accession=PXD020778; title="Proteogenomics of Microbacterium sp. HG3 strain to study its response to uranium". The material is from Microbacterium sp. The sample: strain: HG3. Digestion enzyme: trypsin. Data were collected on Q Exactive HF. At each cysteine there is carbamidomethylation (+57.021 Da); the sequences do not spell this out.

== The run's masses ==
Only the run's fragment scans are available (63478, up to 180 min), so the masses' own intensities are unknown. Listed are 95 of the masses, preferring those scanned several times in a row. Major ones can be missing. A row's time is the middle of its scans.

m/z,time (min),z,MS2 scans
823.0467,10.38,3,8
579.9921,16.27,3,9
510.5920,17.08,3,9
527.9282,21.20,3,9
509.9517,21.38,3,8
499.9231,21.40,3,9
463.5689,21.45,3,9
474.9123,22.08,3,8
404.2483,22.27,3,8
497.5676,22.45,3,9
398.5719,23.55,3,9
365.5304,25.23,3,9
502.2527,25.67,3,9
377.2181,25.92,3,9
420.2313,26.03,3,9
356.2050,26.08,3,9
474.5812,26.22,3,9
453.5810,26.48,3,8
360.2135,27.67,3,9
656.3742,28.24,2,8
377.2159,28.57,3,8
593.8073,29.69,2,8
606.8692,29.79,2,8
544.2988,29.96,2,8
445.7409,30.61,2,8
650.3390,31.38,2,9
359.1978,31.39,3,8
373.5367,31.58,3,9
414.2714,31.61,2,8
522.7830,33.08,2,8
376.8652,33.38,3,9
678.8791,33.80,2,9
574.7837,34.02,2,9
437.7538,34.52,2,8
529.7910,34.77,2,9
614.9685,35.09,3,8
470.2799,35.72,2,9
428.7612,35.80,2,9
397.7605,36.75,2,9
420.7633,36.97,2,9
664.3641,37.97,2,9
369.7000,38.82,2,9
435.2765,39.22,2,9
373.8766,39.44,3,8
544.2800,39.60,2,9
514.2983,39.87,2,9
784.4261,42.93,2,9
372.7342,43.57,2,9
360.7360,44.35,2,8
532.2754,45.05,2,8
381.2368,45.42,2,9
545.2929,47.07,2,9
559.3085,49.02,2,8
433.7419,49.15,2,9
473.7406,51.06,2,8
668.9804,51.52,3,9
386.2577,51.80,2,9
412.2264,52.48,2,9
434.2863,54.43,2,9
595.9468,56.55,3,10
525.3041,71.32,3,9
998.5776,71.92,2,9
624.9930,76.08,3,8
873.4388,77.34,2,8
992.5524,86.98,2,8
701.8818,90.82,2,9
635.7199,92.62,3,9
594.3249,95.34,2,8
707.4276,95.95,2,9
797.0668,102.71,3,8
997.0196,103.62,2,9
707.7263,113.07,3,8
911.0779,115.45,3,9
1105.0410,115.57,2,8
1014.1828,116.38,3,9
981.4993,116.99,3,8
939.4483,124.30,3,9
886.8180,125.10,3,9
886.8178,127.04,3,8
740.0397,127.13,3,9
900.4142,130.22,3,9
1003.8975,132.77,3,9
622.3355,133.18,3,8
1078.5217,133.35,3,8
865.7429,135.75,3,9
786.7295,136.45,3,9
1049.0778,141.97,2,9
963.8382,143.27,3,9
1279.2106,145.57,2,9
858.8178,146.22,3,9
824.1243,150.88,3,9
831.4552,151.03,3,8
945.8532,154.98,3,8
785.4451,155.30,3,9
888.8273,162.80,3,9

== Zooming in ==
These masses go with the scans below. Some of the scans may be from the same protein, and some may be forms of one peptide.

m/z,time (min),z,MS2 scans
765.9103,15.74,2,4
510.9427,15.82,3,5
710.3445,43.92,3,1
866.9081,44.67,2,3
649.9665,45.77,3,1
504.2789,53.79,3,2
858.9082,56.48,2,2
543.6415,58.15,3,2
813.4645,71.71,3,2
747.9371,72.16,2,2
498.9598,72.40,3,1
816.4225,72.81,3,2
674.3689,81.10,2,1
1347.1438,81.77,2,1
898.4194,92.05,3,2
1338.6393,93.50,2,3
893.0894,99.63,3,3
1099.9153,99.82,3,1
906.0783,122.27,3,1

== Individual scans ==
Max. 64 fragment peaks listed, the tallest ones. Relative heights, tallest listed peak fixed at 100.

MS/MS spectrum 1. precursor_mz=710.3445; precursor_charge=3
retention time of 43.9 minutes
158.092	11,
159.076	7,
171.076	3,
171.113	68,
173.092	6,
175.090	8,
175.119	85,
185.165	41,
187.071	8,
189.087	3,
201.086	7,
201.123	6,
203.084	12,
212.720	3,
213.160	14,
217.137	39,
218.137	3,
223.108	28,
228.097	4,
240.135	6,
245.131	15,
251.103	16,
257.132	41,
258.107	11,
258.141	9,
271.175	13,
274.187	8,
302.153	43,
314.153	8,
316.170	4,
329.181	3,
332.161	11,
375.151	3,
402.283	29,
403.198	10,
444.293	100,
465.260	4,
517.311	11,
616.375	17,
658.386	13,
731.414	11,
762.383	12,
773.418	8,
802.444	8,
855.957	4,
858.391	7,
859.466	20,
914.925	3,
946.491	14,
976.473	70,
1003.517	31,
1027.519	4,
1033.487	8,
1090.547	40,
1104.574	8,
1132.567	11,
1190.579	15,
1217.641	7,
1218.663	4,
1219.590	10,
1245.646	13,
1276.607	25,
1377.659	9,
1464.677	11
ID: VAMLSYSTGESGSGADVDKVR
Probability: 0.99
Annotated peaks: y1 +R (175.12) | y2 +V (274.19) | y3 +K (402.28) | y4 +D (517.31) | y5 +V (616.38) | y7 +AD (802.44) | y8 +G (859.47) | y9 +S (946.49) | y10 +G (1003.52) | y11 +S (1090.55) | y12 +E (1219.59) | y13 +G (1276.61) | y14 +T (1377.66) | b2 +VA (171.11) | b3 +M (302.15) | y1-NH3 (158.09) | internal-TG (159.08) | internal-ST-H2O (171.08) | internal-AM-CO (175.09) | internal-GE (187.07) | internal-ST (189.09) | internal-LS (201.12) | internal-AM (203.08) | internal-ML-CO (217.14) | internal-SY-CO (223.11) | internal-ML (245.13) | internal-SY (251.10) | internal-MLS-H2O (314.15) | internal-AML (316.17) | internal-MLS (332.16) | internal-STGE (375.15) | internal-AMLS (403.20)
Probable co-eluting peptide: VIYDRDVDGVLR, charge 2, m/z 710.38; its peaks: b2 (213.16) | y4 (444.29) | y6 (658.39) | b6 (762.38) | y7 (773.42) | b8 (976.47) | b10 (1132.57) | b11 (1245.65)

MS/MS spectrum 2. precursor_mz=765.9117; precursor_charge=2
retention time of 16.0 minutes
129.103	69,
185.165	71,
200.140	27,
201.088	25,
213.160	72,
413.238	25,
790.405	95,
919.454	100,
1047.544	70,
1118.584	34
ID: IVAEAKEAATTEAAR
Probability: 0.90
Annotated peaks: y8 (790.41) | y9 +E (919.45) | y10 +K (1047.54) | y11 +A (1118.58) | b2 +IV (213.16) | b4 +AE (413.24) | a2 (185.17) | internal-AK (200.14) | internal-AE (201.09)

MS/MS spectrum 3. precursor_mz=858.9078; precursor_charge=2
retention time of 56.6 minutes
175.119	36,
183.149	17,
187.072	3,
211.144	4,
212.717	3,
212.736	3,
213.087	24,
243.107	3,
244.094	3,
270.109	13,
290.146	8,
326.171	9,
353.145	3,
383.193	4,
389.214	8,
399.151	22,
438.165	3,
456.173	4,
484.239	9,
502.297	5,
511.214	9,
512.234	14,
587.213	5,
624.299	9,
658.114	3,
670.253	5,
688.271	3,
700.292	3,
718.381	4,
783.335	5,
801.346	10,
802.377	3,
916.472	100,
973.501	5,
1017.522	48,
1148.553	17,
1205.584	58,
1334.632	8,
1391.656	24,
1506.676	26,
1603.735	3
ID: LPDGEGMTPTSEIVDR
Probability: 0.99
Annotated peaks: y1 +R (175.12) | y2 +D (290.15) | y3 +V (389.21) | y4 +I (502.30) | y6 +SE (718.38) | y8 +PT (916.47) | y9 +T (1017.52) | y10 +M (1148.55) | y11 +G (1205.58) | y12 +E (1334.63) | y13 +G (1391.66) | y14 +D (1506.68) | y15 +P (1603.74) | y15²⁺ (802.38) | b2 +LP (211.14) | b3 +D (326.17) | b4 +G (383.19) | b5 +E (512.23) | b7 +GM (700.29) | b8 +T (801.35) | b8-H2O (783.34) | a2 (183.15) | a5 (484.24) | internal-GE (187.07) | internal-PD (213.09) | internal-GEG (244.09) | internal-PDG (270.11) | internal-PDGE (399.15) | internal-PDGEG (456.17) | internal-PDGEGM (587.21)

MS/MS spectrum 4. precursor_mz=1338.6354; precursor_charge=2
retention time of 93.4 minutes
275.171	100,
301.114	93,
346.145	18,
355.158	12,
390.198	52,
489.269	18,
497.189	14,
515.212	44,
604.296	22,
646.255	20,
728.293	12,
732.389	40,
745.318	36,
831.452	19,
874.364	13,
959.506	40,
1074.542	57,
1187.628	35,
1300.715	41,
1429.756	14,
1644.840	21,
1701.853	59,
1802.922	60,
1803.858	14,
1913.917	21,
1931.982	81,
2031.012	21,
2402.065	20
ID: NGEVDMVETGSQELIDQVKDVDGAK
Probability: 0.99
Annotated peaks: y3 +GAK (275.17) | y4 +D (390.20) | y5 +V (489.27) | y6 +D (604.30) | y7 +K (732.39) | y8 +V (831.45) | y9 +Q (959.51) | y10 +D (1074.54) | y11 +I (1187.63) | y12 +L (1300.72) | y13 +E (1429.76) | y15 +SQ (1644.84) | y16 +G (1701.85) | y17 +T (1802.92) | y18 +E (1931.98) | y19 +V (2031.01) | b3 +NGE (301.11) | b5 +VD (515.21) | b6 +M (646.26) | b7 +V (745.32) | b8 +E (874.36) | b22 (2402.07) | y18-H2O (1913.92) | b7-NH3 (728.29) | internal-VDM (346.15)

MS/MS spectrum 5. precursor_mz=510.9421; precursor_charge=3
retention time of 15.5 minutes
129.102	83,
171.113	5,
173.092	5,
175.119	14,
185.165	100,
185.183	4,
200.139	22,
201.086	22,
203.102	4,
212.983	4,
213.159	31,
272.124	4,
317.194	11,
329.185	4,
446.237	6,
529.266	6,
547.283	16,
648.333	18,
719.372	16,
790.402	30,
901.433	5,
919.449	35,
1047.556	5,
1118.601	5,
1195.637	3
Same neutral mass as scan 2, in a different charge state. The peaks in common include that scan's b2, y8, y9, y10 and y11.
ID: IVAEAKEAATTEAAR
Probability: 0.99
Annotated peaks: y1 +R (175.12) | y3 +AA (317.19) | y4 +E (446.24) | y5 +T (547.28) | y6 +T (648.33) | y7 +A (719.37) | y8 +A (790.40) | y9 +E (919.45) | y10 +K (1047.56) | y11 +A (1118.60) | b2 +IV (213.16) | y5-H2O (529.27) | y9-H2O (901.43) | a2 (185.17) | internal-VA (171.11) | internal-AT (173.09) | internal-AK (200.14) | internal-AE (201.09) | internal-TT (203.10) | internal-AEA (272.12) | internal-EAK (329.19)

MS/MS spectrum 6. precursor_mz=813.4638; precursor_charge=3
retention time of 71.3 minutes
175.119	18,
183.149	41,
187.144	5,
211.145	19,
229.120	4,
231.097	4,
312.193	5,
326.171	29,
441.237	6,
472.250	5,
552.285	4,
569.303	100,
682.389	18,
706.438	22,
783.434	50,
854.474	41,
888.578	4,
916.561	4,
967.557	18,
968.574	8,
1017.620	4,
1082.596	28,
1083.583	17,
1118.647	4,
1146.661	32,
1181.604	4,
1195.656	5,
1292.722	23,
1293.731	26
ID: RKGPGPLPITEPIDLATLPPAER
Probability: 0.99
Annotated peaks: y1 +R (175.12) | y4 +PAE (472.25) | y5 +P (569.30) | y6 +L (682.39) | y7 +T (783.43) | y8 +A (854.47) | y9 +L (967.56) | y11 +ID (1195.66) | y12 +P (1292.72) | b7 (706.44) | b10 +PIT (1017.62) | b11 +E (1146.66) | internal-PL-CO (183.15) | internal-PL (211.15) | internal-ID (229.12) | internal-TE (231.10) | internal-PIT (312.19) | internal-PID (326.17) | internal-PITE (441.24) | y12 M+1 (1293.73)

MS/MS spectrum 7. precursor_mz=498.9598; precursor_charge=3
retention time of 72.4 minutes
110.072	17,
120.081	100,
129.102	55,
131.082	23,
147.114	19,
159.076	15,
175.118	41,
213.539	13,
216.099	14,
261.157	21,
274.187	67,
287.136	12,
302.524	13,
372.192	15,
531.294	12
ID: SAGAVAIGPVLQGLNK
Probability: 0.90
Annotated peaks: y1 +K (147.11) | y2 +N (261.16) | y2²⁺ (131.08) | b2 +SA (159.08) | b3 +G (216.10) | b4 +A (287.14) | y1-H2O (129.10)

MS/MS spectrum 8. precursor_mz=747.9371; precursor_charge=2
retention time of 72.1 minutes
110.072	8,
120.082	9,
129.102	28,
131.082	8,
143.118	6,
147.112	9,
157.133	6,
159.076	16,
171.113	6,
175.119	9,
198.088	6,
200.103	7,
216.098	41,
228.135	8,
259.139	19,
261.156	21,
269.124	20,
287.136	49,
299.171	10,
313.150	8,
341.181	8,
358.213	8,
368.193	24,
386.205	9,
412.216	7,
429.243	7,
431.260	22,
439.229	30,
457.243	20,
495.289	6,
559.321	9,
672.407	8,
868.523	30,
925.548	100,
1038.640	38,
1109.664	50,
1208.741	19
Same neutral mass as scan 7, at another charge and at about the same time. Recurring here: scan 7's b2, b3, b4, y1 and y2.
ID: SAGAVAIGPVLQGLNK
Probability: 0.99
Annotated peaks: y1 +K (147.11) | y2 +N (261.16) | y4 +GL (431.26) | y5 +Q (559.32) | y6 +L (672.41) | y8 +PV (868.52) | y9 +G (925.55) | y10 +I (1038.64) | y11 +A (1109.66) | y12 +V (1208.74) | b2 +SA (159.08) | b3 +G (216.10) | b4 +A (287.14) | b5 +V (386.21) | b6 +A (457.24) | y1-H2O (129.10) | b3-H2O (198.09) | b4-H2O (269.12) | b5-H2O (368.19) | b6-H2O (439.23) | a2 (131.08) | a4 (259.14) | a6 (429.24) | internal-AV-CO (143.12) | internal-AV (171.11) | internal-AGA (200.10) | internal-LN (228.14) | internal-LQG (299.17)

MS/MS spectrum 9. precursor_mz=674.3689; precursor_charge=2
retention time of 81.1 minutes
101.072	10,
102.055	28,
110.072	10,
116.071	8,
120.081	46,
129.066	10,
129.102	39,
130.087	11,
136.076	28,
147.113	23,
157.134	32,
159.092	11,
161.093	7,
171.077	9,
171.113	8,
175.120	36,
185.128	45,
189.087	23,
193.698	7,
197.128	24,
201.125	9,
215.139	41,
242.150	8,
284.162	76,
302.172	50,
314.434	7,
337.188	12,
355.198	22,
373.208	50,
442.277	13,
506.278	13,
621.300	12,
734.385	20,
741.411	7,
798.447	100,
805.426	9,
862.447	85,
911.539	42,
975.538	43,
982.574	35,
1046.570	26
ID: STIALGALDALM[+15.9949]R
Probability: 0.99
Annotated peaks: y1 +R (175.12) | y4 +ALM[+15.9949] (506.28) | y5 +D (621.30) | y6 +L (734.39) | y7 +A (805.43) | y8 +G (862.45) | y9 +L (975.54) | y10 +A (1046.57) | b2 +ST (189.09) | b3 +I (302.17) | b4 +A (373.21) | y4-CH4SO (442.28) | y8-CH4SO (798.45) | y9-CH4SO (911.54) | y10-CH4SO (982.57) | b2-H2O (171.08) | b3-H2O (284.16) | b4-H2O (355.20) | a2 (161.09) | internal-GA-CO (101.07) | internal-GA (129.07) | internal-IA-CO (157.13) | internal-LG (171.11) | internal-IA (185.13) | internal-TI-H2O (197.13) | internal-TI (215.14) | internal-ALG (242.15)

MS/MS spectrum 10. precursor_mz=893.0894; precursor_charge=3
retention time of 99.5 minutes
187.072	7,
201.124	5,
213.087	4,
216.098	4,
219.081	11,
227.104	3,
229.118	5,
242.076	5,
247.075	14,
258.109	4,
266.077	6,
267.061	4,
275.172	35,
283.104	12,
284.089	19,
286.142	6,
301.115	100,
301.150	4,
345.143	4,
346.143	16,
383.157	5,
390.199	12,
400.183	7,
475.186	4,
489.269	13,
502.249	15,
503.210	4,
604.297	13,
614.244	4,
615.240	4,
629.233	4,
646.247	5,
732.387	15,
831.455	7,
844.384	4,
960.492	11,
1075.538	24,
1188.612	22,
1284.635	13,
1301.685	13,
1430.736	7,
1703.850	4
Compared with scan 4, the neutral mass is about 0.99 Da heavier. Shared peaks include scan 4's b3, b6, y3, y4, y5, y6, y7 and y8. Moved by the same mass: that scan's y9 to 960.49, y10 to 1075.54, y11 to 1188.61, y12 to 1301.69, y13 to 1430.74.
ID: NGEVDMVETGSQELIDQ[+0.9840]VKDVDGAK
Probability: 0.99
Annotated peaks: y3 +GAK (275.17) | y4 +D (390.20) | y5 +V (489.27) | y6 +D (604.30) | y7 +K (732.39) | y8 +V (831.46) | y9 +Q[+0.9840] (960.49) | y10 +D (1075.54) | y11 +I (1188.61) | y12 +L (1301.69) | y13 +E (1430.74) | b3 +NGE (301.12) | b4 +V (400.18) | b6 +DM (646.25) | y2-NH3 (201.12) | b3-H2O (283.10) | b3-NH3 (284.09) | b4-NH3 (383.16) | b6-NH3 (629.23) | internal-GE (187.07) | internal-SQ (216.10) | internal-DM-CO (219.08) | internal-EV (229.12) | internal-DM (247.08) | internal-QE (258.11) | internal-GEV (286.14) | internal-SQE (345.14) | internal-VDM (346.14) | internal-EVDM (475.19)

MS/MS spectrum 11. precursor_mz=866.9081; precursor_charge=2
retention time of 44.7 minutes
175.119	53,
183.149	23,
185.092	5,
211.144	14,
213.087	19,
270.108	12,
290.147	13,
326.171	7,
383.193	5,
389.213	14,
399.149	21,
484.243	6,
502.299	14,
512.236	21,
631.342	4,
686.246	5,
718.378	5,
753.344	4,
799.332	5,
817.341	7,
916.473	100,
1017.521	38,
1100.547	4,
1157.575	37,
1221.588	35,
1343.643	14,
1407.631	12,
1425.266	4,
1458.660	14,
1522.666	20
Relative to scan 3, this peptide measures about 16.00 Da heavier. Shared peaks include that scan's b5, y1, y2, y3, y4, y6, y8 and y9. Moved by the same mass: that scan's b8 to 817.34, y11 to 1221.59, y13 to 1407.63, y14 to 1522.67.
ID: LPDGEGM[+15.9949]TPTSEIVDR
Probability: 0.99
Annotated peaks: y1 +R (175.12) | y2 +D (290.15) | y3 +V (389.21) | y4 +I (502.30) | y5 +E (631.34) | y6 +S (718.38) | y8 +PT (916.47) | y9 +T (1017.52) | y11 +GM[+15.9949] (1221.59) | y13 +GE (1407.63) | y14 +D (1522.67) | b2 +LP (211.14) | b3 +D (326.17) | b4 +G (383.19) | b5 +E (512.24) | b8 +GM[+15.9949]T (817.34) | y11-CH4SO (1157.58) | y13-CH4SO (1343.64) | b8-CH4SO (753.34) | b8-H2O (799.33) | a2 (183.15) | a5 (484.24) | internal-PD-CO (185.09) | internal-PD (213.09) | internal-PDG (270.11) | internal-PDGE (399.15)

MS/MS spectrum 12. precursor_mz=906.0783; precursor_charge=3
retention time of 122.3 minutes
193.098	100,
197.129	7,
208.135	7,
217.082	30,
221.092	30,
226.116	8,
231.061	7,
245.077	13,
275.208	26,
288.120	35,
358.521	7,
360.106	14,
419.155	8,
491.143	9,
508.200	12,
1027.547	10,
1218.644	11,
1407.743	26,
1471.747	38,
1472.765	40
ID: unknown

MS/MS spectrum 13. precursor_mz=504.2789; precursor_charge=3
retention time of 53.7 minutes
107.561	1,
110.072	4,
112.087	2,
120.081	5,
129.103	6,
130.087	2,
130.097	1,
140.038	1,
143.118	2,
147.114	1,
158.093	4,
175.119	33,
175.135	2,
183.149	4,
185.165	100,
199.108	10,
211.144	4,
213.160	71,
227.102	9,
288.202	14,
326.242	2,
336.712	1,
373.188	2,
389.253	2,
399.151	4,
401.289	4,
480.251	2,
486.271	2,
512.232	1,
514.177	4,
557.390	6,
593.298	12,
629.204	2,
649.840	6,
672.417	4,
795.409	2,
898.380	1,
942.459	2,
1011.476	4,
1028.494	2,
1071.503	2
ID: IVLPEGDDDRILR
Probability: 0.99
Annotated peaks: y1 +R (175.12) | y2 +L (288.20) | y3 +I (401.29) | y4 +R (557.39) | y5 +D (672.42) | y5²⁺ (336.71) | y8²⁺ +GDD (480.25) | y10²⁺ +PE (593.30) | y11²⁺ +L (649.84) | b2 +IV (213.16) | b3 +L (326.24) | y1-NH3 (158.09) | y8-NH3 (942.46) | y9-NH3 (1071.50) | a2 (185.17) | internal-LP-CO (183.15) | internal-PE-CO (199.11) | internal-LP (211.14) | internal-PE (227.10) | internal-PEGD (399.15) | internal-PEGDD (514.18) | internal-PEGDDD (629.20) | immonium R-NH3 (112.09)

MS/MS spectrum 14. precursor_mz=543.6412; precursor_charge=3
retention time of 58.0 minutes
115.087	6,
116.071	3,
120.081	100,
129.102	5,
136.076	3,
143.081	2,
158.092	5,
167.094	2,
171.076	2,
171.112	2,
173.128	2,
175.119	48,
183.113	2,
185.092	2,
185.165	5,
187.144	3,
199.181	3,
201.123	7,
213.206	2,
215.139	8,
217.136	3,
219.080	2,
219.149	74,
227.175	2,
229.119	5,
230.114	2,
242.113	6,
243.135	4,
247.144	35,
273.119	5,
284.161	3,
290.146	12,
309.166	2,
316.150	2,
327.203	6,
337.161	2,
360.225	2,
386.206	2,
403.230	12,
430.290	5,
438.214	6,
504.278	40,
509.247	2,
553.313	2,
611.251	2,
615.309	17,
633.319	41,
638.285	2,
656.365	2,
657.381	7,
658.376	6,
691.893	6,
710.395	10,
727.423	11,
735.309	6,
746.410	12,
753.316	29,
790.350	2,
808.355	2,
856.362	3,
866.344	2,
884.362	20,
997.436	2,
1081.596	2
ID: FVISTPSGLPAEVRR
Probability: 0.90
Annotated peaks: y1 +R (175.12) | y3 +VR (430.29) | y6 +PAE (727.42) | y13²⁺ (691.89) | b2 +FV (247.14) | b3 +I (360.23) | y1-NH3 (158.09) | y6-NH3 (710.40) | a2 (219.15) | internal-GL (171.11) | internal-IS-CO (173.13) | internal-IS-H2O (183.11) | internal-PS (185.09) | internal-IS (201.12) | internal-EV (229.12) | internal-PSG (242.11) | internal-PAEVR (553.31) | immonium F (120.08)
Probable co-eluting peptide: AAGHTAEDMLETLDR, charge 3, m/z 543.92; its peaks: b2 (143.08) | y2 (290.15) | b4 (337.16) | y3 (403.23) | y4 (504.28) | b6 (509.25) | y5 (633.32) | b8 (753.32) | b9 (884.36) | b10 (997.44)

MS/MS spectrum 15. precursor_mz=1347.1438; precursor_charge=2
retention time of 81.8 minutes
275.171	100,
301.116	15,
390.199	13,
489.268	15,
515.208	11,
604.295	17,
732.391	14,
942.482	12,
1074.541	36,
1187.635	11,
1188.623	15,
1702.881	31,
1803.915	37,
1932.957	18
ID: NGEVDM[+15.9949]VETGSQELIDQVKDVDGAK as its M+1 isotope
Probability: 0.85
Annotated peaks: y3 +GAK (275.17) | y4 +D (390.20) | y5 +V (489.27) | y6 +D (604.30) | y7 +K (732.39) | y10 +DQV (1074.54) | y11 +I (1187.64) | b3 +NGE (301.12) | b5 +VD (515.21) | y9-NH3 (942.48)

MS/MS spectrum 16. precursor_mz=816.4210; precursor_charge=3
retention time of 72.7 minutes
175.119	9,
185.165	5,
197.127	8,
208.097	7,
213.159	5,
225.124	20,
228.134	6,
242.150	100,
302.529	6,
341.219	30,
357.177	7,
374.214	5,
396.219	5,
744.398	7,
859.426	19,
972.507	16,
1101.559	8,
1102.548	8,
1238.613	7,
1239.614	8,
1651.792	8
ID: LQVLDQVGGVEAHEIDAAEVAQR
Probability: 0.90
Annotated peaks: y1 +R (175.12) | y3 +AQ (374.21) | y7 (744.40) | y8 +D (859.43) | y9 +I (972.51) | y10 +E (1101.56) | y11 +H (1238.61) | y16 (1651.79) | b2 +LQ (242.15) | b3 +V (341.22) | b2-NH3 (225.12) | internal-VL-CO (185.17) | internal-VL (213.16) | internal-QV (228.13) | internal-LDQ (357.18) | y11 M+1 (1239.61)

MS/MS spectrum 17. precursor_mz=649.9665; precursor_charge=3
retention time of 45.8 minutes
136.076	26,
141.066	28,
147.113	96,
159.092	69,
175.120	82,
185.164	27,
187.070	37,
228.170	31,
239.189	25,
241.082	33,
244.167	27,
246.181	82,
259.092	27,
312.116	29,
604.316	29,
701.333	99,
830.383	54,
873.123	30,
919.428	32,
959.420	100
ID: SRAWAEEEAGEQGWDVK
Probability: 0.90
Annotated peaks: y1 +K (147.11) | y2 +V (246.18) | b6 (701.33) | b7 +E (830.38) | b8 +E (959.42) | y2-H2O (228.17) | internal-GE (187.07) | internal-EE-H2O (241.08) | internal-EE (259.09) | immonium W (159.09)

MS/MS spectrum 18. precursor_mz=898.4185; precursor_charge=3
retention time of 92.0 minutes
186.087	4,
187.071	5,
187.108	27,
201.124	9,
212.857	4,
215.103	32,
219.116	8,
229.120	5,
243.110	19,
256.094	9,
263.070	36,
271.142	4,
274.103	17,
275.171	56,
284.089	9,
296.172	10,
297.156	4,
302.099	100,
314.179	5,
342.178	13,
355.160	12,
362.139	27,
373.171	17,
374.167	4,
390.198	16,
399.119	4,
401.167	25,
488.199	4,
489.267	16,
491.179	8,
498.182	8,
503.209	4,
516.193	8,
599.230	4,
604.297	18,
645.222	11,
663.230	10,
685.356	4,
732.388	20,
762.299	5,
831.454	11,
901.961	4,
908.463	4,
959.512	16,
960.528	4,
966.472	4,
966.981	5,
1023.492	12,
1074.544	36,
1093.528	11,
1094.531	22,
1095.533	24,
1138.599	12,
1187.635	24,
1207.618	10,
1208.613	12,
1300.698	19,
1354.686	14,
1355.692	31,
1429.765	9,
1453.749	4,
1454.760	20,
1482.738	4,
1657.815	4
Relative to scan 10, the neutral mass is about 15.99 Da heavier. Recurring here: scan 10's y3, y4, y5, y6, y7 and y8.
ID: N[+0.9840]GEVDM[+15.9949]VETGSQELIDQVKDVDGAK
Probability: 0.98
Annotated peaks: y3 +GAK (275.17) | y4 +D (390.20) | y5 +V (489.27) | y6 +D (604.30) | y7 +K (732.39) | y8 +V (831.45) | y9 +Q (959.51) | y10 +D (1074.54) | y11 +I (1187.64) | y12 +L (1300.70) | y13 +E (1429.77) | y17²⁺ (901.96) | y18²⁺ +E (966.47) | b3 +N[+0.9840]GE (302.10) | b4 +V (401.17) | b5 +D (516.19) | b6 +M[+15.9949] (663.23) | b7 +V (762.30) | y2-NH3 (201.12) | y4-NH3 (373.17) | b3-H2O (284.09) | b5-H2O (498.18) | b6-CH4SO (599.23) | b6-H2O (645.22) | a3 (274.10) | a5 (488.20) | internal-GE (187.07) | internal-VD-CO (187.11) | internal-VD (215.10) | internal-EV (229.12) | internal-DM[+15.9949] (263.07) | internal-VDM[+15.9949] (362.14) | internal-TGSQ (374.17) | internal-EVDM[+15.9949] (491.18) | y18²⁺ M+1 (966.98)

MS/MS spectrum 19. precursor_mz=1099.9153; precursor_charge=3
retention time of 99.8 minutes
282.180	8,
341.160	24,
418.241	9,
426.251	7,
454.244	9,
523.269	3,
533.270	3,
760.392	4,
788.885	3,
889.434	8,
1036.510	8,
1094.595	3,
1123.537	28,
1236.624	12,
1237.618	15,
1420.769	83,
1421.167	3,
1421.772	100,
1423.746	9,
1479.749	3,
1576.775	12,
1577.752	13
ID: no confident match

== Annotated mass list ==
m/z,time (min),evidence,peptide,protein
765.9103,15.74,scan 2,IVAEAKEAATTEAAR,-
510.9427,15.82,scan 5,IVAEAKEAATTEAAR,-
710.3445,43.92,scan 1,VAMLSYSTGESGSGADVDKVR,Phosphate acetyltransferase (A0AAD3X389)
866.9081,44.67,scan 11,LPDGEGM[+15.9949]TPTSEIVDR,-
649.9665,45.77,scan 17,SRAWAEEEAGEQGWDVK,-
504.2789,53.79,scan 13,IVLPEGDDDRILR,Phosphate acetyltransferase (A0AAD3X389)
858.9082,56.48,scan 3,LPDGEGMTPTSEIVDR,-
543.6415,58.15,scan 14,FVISTPSGLPAEVRR,-
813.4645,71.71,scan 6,RKGPGPLPITEPIDLATLPPAER,-
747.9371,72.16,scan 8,SAGAVAIGPVLQGLNK,Phosphate acetyltransferase (A0AAD3X389)
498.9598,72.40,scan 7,SAGAVAIGPVLQGLNK,Phosphate acetyltransferase (A0AAD3X389)
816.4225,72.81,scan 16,LQVLDQVGGVEAHEIDAAEVAQR,-
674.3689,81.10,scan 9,STIALGALDALM[+15.9949]R,Phosphate acetyltransferase (A0AAD3X389)
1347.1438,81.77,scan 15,NGEVDM[+15.9949]VETGSQELIDQVKDVDGAK as its M+1 isotope,-
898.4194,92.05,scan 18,N[+0.9840]GEVDM[+15.9949]VETGSQELIDQVKDVDGAK,-
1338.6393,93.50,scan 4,NGEVDMVETGSQELIDQVKDVDGAK,-
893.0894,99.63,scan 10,NGEVDMVETGSQELIDQ[+0.9840]VKDVDGAK,-
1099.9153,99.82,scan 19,no label,-
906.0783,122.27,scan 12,no label,-

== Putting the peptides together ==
- Scans 1, 7, 8, 9 and 13: 4 peptides of Phosphate acetyltransferase (F6W70_03485, A0AAD3X389, Microbacterium maritypicum). These scans cover residues 17-29, 396-408, 576-596 and 660-675 of its 710 residues.